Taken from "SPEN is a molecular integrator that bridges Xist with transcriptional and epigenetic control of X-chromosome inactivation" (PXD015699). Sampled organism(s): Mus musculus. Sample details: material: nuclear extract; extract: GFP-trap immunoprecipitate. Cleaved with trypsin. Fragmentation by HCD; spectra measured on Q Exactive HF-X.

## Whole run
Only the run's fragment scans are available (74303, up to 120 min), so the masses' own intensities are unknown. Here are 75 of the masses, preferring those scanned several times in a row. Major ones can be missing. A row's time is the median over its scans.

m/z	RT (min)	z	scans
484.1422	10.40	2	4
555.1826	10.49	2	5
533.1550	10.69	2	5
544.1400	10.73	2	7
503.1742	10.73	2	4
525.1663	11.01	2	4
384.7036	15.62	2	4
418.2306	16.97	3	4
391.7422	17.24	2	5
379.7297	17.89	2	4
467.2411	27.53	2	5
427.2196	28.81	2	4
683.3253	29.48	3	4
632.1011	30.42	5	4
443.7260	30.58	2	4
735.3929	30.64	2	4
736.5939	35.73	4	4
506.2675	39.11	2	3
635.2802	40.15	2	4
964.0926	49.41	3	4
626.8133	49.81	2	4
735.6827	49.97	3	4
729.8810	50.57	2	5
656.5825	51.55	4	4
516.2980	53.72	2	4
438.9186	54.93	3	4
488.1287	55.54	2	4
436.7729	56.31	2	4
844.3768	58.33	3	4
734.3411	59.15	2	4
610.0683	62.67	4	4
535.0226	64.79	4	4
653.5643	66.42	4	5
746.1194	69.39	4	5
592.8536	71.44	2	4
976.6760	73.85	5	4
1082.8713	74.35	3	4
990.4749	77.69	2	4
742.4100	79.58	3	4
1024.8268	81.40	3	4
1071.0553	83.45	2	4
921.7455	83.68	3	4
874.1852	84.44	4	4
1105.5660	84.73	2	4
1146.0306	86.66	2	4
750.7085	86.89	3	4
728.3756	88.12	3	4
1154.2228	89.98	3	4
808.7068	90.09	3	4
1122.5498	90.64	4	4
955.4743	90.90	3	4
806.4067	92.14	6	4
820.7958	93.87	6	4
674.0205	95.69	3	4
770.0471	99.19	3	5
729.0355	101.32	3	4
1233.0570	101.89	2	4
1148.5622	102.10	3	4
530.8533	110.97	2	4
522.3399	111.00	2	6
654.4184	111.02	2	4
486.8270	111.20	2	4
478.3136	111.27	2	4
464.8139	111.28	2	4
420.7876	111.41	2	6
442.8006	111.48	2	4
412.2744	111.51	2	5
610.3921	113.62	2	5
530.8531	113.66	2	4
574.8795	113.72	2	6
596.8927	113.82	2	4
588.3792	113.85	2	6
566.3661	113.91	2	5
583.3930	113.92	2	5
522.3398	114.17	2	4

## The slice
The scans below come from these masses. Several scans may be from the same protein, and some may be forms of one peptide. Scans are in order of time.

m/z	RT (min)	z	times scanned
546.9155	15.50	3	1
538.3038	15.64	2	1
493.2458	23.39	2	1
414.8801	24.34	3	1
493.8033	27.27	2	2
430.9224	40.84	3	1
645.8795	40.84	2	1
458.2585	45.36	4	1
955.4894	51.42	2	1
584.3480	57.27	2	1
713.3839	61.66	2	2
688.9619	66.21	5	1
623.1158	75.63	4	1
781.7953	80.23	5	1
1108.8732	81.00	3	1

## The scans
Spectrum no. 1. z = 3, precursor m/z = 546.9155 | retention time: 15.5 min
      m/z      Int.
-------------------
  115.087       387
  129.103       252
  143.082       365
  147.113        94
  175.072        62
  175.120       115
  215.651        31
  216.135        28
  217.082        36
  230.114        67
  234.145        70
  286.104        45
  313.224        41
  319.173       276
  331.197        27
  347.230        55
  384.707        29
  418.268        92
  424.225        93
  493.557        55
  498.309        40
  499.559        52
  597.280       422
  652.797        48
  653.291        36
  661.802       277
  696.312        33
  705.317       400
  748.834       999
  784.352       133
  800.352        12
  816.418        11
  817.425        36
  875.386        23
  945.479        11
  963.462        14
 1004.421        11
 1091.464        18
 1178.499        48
Candidates:
- AASSESSGDREKDSGR (99%)
From: Splicing factor 3B subunit 2 (Sf3b2, Q3UJB0)
Annotated peaks: y1 (175.120) | y3 (319.173) | y7++ (424.225) | y11++ (597.280) | y12++ (661.802) | y13++ (705.317) | y14++ (748.834) | y14+++ (499.559) | y15++ (784.352) | b2 (143.082) | b3 (230.114) | y12-H2O++ (652.797) | y12-NH3++ (653.291) | y13-H2O++ (696.312) | a2 (115.087) | int. SS (175.072) | int. SE (217.082)

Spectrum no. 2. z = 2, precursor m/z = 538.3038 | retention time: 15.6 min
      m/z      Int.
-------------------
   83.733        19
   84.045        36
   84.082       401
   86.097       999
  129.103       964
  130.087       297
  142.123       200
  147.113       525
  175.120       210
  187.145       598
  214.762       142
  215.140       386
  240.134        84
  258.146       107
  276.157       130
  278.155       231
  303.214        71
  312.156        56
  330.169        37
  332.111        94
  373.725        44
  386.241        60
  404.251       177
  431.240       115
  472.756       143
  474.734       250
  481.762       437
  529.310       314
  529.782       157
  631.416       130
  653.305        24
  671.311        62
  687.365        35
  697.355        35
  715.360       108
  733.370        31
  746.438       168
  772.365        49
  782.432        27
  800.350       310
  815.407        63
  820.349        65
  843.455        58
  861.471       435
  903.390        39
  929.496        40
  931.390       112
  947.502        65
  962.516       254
Candidates:
- LTDDVKKEK (99%)
From: Splicing factor 3B subunit 2 (Sf3b2, Q3UJB0)
Annotated peaks: y1 (147.113) | y2 (276.157) | y3 (404.251) | y5 (631.416) | y6 (746.438) | y6++ (373.725) | y7 (861.471) | y7++ (431.240) | y8 (962.516) | y8++ (481.762) | b2 (215.140) | b3 (330.169) | b8 (929.496) | y1-H2O (129.103) | y1-NH3 (130.087) | y2-H2O (258.146) | y3-H2O (386.241) | y7-H2O (843.455) | y8-H2O++ (472.756) | b3-H2O (312.156) | a2 (187.145) | int. TDD (332.111) | imm E-H2O (84.045) | imm K-NH3 (84.082) | imm L/I (86.097)
Probably mixed in: TRPNDSEMK, 2+, precursor 539.25. Ions: y2 (278.155) | b6 (671.311) | b7 (800.350) | y7 (820.349) | b8 (931.390)

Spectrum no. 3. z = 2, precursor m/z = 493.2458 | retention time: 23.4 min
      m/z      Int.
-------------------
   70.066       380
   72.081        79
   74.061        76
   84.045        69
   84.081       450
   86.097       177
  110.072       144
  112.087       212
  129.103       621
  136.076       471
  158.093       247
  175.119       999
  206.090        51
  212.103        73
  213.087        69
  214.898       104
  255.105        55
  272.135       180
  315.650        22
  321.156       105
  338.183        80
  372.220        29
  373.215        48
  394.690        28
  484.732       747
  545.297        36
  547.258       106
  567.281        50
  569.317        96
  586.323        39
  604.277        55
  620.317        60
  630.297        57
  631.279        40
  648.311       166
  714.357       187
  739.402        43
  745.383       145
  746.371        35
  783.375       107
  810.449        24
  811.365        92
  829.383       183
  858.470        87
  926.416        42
Candidates:
- RDFQTYR (99%)
From: Serine/threonine-protein kinase PLK1 (Plk1, Q07832)
Annotated peaks: y1 (175.119) | y2 (338.183) | y4 (567.281) | y5 (714.357) | y6 (829.383) | b2 (272.135) | b4 (547.258) | b5 (648.311) | b6 (811.365) | y1-NH3 (158.093) | y2-NH3 (321.156) | b2-NH3 (255.105) | b5-H2O (630.297) | b5-NH3 (631.279) | b5-H2O++ (315.650) | a5 (620.317) | a6 (783.375) | parent-NH3++ (484.732) | imm T (74.061) | imm Q-NH3 (84.045) | imm R-NH3 (112.087) | imm Y (136.076)

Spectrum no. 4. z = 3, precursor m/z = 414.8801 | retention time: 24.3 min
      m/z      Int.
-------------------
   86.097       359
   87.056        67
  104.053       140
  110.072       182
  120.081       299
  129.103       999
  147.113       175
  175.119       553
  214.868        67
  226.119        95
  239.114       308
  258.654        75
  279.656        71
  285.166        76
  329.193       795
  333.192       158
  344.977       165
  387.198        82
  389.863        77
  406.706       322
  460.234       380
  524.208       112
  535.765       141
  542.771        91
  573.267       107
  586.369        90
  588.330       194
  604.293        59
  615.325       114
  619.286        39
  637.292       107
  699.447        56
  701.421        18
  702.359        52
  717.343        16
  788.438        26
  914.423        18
Candidates:
- THTDSIKMPGR (99%)
From: Eukaryotic translation initiation factor 4E type 2 (Eif4e2, Q8BMB3)
Annotated peaks: y1 (175.119) | y3 (329.193) | y4 (460.234) | y5 (588.330) | y7 (788.438) | b2 (239.114) | b5-H2O (524.208) | b6-H2O (637.292) | imm L/I (86.097) | imm M (104.053) | imm H (110.072)

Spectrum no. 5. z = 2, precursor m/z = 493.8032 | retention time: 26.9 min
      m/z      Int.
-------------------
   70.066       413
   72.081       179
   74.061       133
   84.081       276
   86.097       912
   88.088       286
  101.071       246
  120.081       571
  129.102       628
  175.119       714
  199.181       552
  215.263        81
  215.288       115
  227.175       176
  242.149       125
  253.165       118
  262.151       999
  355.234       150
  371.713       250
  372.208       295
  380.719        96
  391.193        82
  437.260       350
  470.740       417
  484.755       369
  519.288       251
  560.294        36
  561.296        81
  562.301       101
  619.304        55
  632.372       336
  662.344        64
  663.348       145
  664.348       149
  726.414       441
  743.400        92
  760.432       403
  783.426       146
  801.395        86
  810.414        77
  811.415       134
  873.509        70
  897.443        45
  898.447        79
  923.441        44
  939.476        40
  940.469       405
Candidates:
- ILQLKESR (99%)
From: Splicing factor 3B subunit 2 (Sf3b2, Q3UJB0)
Annotated peaks: y1 (175.119) | y2 (262.151) | y3 (391.193) | y4 (519.288) | y5 (632.372) | y6 (760.432) | y6++ (380.719) | y7 (873.509) | y7++ (437.260) | b2 (227.175) | b3 (355.234) | y6-NH3 (743.400) | y6-H2O++ (371.713) | y6-NH3++ (372.208) | a2 (199.181) | int. LQ (242.149) | imm K-NH3 (84.081) | imm L/I (86.097) | imm Q (101.071)

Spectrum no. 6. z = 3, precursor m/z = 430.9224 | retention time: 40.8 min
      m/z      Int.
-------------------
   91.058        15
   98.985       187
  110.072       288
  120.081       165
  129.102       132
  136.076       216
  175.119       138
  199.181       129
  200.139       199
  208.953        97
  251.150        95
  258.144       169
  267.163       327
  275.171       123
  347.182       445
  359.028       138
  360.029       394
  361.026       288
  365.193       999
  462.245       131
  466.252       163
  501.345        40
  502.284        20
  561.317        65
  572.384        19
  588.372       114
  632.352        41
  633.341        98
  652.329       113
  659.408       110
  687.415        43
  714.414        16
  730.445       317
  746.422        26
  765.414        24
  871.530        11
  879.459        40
Candidates:
- HINPVAASLIQK (99%)
From: Serine/threonine-protein kinase PLK1 (Plk1, Q07832)
Annotated peaks: y2 (275.171) | y4 (501.345) | y5 (588.372) | y6 (659.408) | y7 (730.445) | b2 (251.150) | b3 (365.193) | b4 (462.245) | b5 (561.317) | b6 (632.352) | y1-H2O (129.102) | y2-NH3 (258.144) | b3-H2O (347.182) | imm H (110.072)

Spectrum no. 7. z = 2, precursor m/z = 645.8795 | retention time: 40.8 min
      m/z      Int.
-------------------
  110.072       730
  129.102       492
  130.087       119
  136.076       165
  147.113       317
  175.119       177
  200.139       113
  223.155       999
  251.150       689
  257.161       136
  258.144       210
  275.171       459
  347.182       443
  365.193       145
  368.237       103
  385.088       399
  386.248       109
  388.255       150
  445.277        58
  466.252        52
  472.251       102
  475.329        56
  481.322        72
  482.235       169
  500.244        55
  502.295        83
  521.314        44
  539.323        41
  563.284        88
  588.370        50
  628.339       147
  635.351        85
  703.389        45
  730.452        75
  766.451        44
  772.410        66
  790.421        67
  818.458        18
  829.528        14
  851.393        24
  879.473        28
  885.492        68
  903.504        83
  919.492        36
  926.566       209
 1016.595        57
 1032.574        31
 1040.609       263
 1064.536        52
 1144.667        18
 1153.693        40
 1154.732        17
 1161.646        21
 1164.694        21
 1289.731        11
Same neutral mass as scan 6, in a different charge state and at about the same time. Shared peaks include scan 6's b2, b3, y2, y5 and y7.
Candidates:
- HINPVAASLIQK (99%)
From: Serine/threonine-protein kinase PLK1 (Plk1, Q07832)
Annotated peaks: y1 (147.113) | y2 (275.171) | y3 (388.255) | y5 (588.370) | y7 (730.452) | y9 (926.566) | y10 (1040.609) | y11 (1153.693) | b2 (251.150) | b3 (365.193) | b7 (703.389) | b8 (790.421) | b9 (903.504) | b10 (1016.595) | y1-H2O (129.102) | y1-NH3 (130.087) | y2-H2O (257.161) | y2-NH3 (258.144) | b3-H2O (347.182) | b8-H2O (772.410) | b9-H2O (885.492) | a2 (223.155) | imm H (110.072)

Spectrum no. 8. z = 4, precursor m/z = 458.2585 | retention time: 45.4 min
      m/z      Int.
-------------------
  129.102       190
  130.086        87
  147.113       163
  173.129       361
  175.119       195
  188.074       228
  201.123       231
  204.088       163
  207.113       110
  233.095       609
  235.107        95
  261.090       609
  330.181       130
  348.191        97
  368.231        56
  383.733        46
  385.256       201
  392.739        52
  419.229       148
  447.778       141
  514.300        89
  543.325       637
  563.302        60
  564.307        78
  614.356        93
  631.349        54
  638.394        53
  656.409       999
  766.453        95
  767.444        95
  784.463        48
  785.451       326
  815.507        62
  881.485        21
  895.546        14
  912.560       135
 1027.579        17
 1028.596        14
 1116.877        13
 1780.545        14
Candidates:
- FSIAPSSLDPSSRKPLK (99%)
From: Serine/threonine-protein kinase PLK1 (Plk1, Q07832)
Annotated peaks: y1 (147.113) | y7 (815.507) | y8 (912.560) | y9 (1027.579) | y9++ (514.300) | y11++ (614.356) | b2 (235.107) | b3 (348.191) | b4 (419.229) | y1-H2O (129.102) | y1-NH3 (130.086) | y8-H2O++ (447.778) | b3-H2O (330.181) | a2 (207.113)
Probably mixed in: MELGTPLR, 2+, precursor 458.75. Ions: y1 (175.119) | b2 (261.090) | y3 (385.256) | y5 (543.325) | y6 (656.409) | y7 (785.451)

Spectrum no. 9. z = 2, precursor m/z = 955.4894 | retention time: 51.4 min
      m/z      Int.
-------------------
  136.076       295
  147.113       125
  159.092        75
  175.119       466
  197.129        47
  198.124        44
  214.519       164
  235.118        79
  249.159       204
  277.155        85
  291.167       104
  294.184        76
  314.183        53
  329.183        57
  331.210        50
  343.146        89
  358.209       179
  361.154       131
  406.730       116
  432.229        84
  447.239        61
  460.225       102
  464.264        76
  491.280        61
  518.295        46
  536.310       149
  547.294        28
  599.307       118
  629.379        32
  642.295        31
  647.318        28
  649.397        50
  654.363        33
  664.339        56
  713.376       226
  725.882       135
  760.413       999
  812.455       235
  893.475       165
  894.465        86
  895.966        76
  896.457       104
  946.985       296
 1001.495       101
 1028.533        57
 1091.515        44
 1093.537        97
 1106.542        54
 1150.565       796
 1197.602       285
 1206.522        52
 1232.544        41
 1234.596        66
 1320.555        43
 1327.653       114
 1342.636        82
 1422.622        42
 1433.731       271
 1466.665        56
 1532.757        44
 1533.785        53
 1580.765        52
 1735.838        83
Candidates:
- MGTAVPRPPQDMGQLGVR (90%)
From: Splicing factor 3B subunit 2 (Sf3b2, Q3UJB0)
Annotated peaks: y1 (175.119) | y3 (331.210) | y6 (629.379) | y7 (760.413) | y11 (1197.602) | y11++ (599.307) | y13++ (725.882) | b4 (361.154) | b5 (460.225) | b7 (713.376) | b11 (1150.565) | y3-NH3 (314.183) | y13-NH3 (1433.731) | b4-H2O (343.146) | a5 (432.229) | parent-NH3++ (946.985) | int. VP (197.129) | int. GTAV (329.183)

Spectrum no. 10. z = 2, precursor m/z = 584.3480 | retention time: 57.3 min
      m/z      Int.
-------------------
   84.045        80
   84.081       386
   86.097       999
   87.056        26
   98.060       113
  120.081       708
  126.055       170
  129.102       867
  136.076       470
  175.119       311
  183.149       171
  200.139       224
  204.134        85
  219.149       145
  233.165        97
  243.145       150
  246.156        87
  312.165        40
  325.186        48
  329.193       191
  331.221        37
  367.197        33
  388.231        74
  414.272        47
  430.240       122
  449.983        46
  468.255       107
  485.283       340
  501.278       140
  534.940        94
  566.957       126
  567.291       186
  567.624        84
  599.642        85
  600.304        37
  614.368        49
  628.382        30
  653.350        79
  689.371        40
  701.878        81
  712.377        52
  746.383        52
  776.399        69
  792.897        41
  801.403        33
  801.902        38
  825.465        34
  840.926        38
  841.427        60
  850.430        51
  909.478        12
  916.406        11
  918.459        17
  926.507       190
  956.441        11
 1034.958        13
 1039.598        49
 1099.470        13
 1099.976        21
Candidates:
- KITLLNYFR (99%)
From: Serine/threonine-protein kinase PLK1 (Plk1, Q07832)
Annotated peaks: y1 (175.119) | y5 (712.377) | y6 (825.465) | y7 (926.507) | y8 (1039.598) | y7-NH3 (909.478) | imm K-NH3 (84.081) | imm L/I (86.097) | imm N (87.056) | imm F (120.081) | imm Y (136.076)

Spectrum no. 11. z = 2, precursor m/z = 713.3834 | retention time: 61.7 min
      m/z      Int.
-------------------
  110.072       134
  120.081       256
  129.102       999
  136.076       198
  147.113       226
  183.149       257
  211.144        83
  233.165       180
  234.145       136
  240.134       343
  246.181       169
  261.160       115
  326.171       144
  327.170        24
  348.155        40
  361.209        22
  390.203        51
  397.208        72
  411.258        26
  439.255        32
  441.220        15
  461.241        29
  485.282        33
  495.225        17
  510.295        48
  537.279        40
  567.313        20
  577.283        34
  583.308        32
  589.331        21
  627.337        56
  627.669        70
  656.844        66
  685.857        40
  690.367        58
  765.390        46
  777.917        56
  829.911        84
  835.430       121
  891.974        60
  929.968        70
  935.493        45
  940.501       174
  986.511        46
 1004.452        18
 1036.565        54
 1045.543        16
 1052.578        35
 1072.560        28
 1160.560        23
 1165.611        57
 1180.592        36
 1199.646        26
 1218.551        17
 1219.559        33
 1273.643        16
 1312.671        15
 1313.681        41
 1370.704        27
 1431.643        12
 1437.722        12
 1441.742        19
Candidates:
- IFEAFKLTDDVK (99%)
From: Splicing factor 3B subunit 2 (Sf3b2, Q3UJB0)
Annotated peaks: y1 (147.113) | y2 (246.181) | y3 (361.209) | y5 (577.283) | y6 (690.367) | y9 (1036.565) | y10 (1165.611) | y10++ (583.308) | y11 (1312.671) | y11++ (656.844) | b2 (261.160) | b3 (390.203) | b4 (461.241) | b10 (1180.592) | y1-H2O (129.102) | a2 (233.165) | int. FEA (348.155) | int. FEAF (495.225) | imm F (120.081)

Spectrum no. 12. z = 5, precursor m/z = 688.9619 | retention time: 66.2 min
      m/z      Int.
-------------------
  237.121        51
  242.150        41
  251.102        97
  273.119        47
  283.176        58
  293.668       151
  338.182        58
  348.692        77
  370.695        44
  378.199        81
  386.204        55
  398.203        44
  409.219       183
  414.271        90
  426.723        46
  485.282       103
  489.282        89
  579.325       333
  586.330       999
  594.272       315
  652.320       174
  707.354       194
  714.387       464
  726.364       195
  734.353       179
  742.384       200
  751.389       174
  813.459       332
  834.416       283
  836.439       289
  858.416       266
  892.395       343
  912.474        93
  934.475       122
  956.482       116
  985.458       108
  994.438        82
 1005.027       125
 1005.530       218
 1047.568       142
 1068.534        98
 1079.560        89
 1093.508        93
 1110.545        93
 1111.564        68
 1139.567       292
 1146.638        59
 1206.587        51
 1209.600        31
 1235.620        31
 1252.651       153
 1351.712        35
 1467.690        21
Candidates:
- DYRPVHYFRPVVAATAENAHVLQVLSESSGK (90%)
From: G patch domain-containing protein 1 (Gpatch1, Q9DBM1)
Annotated peaks: y4 (378.199) | y6 (594.272) | y7 (707.354) | y9 (934.475) | y10 (1047.568) | y11 (1146.638) | y19++ (956.482) | b14++ (836.439) | b20-NH3++ (1139.567) | a2 (251.102) | int. VAA (242.150)

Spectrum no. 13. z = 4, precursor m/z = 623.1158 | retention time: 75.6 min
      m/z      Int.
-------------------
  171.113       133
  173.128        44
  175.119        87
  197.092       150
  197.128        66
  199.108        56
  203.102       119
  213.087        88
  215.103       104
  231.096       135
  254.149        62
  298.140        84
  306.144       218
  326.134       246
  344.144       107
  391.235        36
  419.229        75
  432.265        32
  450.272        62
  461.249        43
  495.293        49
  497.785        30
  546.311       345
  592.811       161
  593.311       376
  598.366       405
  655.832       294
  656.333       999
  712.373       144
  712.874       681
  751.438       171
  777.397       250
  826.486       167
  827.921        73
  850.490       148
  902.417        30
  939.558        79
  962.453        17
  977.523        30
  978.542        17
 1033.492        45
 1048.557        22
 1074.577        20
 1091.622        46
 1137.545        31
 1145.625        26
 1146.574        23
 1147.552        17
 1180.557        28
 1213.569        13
Candidates:
- VAAPVGPVVPTPTVLPMGAPVPR(me)PR (35%)
- another sequence or form (65%)
From: Splicing factor 3B subunit 2 (Sf3b2, Q3UJB0), if the peptide is right
Annotated peaks: y1 (175.119) | y8++ (432.265) | y9++ (497.785) | y10 (1091.622) | y10++ (546.311) | y14++ (751.438) | y16++ (850.490) | b2 (171.113) | b6 (495.293)

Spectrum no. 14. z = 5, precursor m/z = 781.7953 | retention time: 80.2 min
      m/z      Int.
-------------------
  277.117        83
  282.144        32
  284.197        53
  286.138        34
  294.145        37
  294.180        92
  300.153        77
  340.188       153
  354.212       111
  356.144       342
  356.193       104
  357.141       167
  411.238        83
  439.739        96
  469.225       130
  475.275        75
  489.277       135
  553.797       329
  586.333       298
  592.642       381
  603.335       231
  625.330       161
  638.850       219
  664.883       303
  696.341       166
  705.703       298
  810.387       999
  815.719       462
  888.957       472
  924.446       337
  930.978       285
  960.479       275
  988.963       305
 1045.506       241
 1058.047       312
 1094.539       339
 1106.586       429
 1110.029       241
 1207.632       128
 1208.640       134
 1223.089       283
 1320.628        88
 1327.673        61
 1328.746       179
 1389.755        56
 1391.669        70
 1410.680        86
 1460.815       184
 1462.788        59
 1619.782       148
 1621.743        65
Candidates:
- KGPAPELQGVEVALAPEELELDPMAMTQKYEEHVR (90%)
From: Splicing factor 3B subunit 2 (Sf3b2, Q3UJB0)
Annotated peaks: y7 (960.479) | y10 (1320.628) | y11 (1391.669) | y11++ (696.341) | y13 (1619.782) | y13++ (810.387) | y15++ (924.446) | y16++ (988.963) | y17++ (1045.506) | y18++ (1110.029) | y20++ (1223.089) | y20+++ (815.719) | b4 (354.212) | b9++ (439.739) | b10++ (489.277) | b11 (1106.586) | b11++ (553.797) | b12++ (603.335) | b13++ (638.850) | b14 (1389.755) | b15 (1460.815) | b6-NH3++ (282.144) | int. VAL (284.197) | int. GVE (286.138) | int. PEL (340.188) | int. PEE (356.144)

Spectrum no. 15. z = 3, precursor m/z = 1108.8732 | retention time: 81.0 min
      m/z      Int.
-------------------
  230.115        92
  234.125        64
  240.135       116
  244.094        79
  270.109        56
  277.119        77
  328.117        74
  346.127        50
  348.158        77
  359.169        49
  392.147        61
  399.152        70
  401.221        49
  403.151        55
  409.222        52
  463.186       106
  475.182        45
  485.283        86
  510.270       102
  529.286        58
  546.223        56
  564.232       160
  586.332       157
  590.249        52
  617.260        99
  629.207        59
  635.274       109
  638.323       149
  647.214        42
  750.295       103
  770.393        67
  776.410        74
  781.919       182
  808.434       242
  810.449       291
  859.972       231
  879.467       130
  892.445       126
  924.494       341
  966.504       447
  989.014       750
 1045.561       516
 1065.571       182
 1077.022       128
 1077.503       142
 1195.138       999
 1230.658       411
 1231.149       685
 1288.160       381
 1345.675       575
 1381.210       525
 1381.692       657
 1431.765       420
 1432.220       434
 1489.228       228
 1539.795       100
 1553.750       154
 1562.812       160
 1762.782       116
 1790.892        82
Candidates:
- AFEDTADDAGELIEERPPFPAATAPLAQPER (99%)
From: Splicing regulator ARVCF (Arvcf, P98203)
Annotated peaks: y3 (401.221) | y7 (810.449) | y15 (1562.812) | y15++ (781.919) | y16++ (859.972) | y17++ (924.494) | y18++ (989.014) | y19++ (1045.561) | y22++ (1195.138) | y23++ (1230.658) | y24++ (1288.160) | y25++ (1345.675) | y26++ (1381.210) | y28++ (1489.228) | y29++ (1553.750) | b3 (348.158) | b4 (463.186) | b5 (564.232) | b6 (635.274) | b7 (750.295) | b16 (1762.782) | b5-H2O (546.223) | b6-H2O (617.260) | int. PAA (240.135) | int. DAG (244.094) | int. FE (277.119) | int. EDT-H2O (328.117) | int. EDT (346.127) | int. FED (392.147) | int. PPFPA (510.270)

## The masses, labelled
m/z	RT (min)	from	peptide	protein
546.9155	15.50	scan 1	AASSESSGDREKDSGR	Sf3b2
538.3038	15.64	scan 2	LTDDVKKEK	Sf3b2
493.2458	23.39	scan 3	RDFQTYR	Plk1
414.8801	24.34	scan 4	THTDSIKMPGR	Eif4e2
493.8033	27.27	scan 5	ILQLKESR	Sf3b2
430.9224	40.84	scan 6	HINPVAASLIQK	Plk1
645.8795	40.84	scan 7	HINPVAASLIQK	Plk1
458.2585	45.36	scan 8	FSIAPSSLDPSSRKPLK	Plk1
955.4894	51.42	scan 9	MGTAVPRPPQDMGQLGVR	Sf3b2
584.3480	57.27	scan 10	KITLLNYFR	Plk1
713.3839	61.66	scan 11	IFEAFKLTDDVK	Sf3b2
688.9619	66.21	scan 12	DYRPVHYFRPVVAATAENAHVLQVLSESSGK	Gpatch1
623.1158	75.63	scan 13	VAAPVGPVVPTPTVLPMGAPVPR(me)PR (only a guess)	Sf3b2, if the peptide is right
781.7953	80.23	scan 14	KGPAPELQGVEVALAPEELELDPMAMTQKYEEHVR	Sf3b2
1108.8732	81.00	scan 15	AFEDTADDAGELIEERPPFPAATAPLAQPER	Arvcf

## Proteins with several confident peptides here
- Scans 1, 2, 5, 9, 11 and 14: 6 peptides of Splicing factor 3B subunit 2 (Sf3b2, Q3UJB0). These scans cover residues 182-199, 259-266, 324-339, 372-386 and 798-832 of its 878 residues. Scan 13 may belong here too.
- Scans 3, 6, 7, 8 and 10: 4 peptides of Serine/threonine-protein kinase PLK1 (Plk1, Q07832). These scans cover residues 273-284, 325-341, 475-483 and 557-563 of its 603 residues.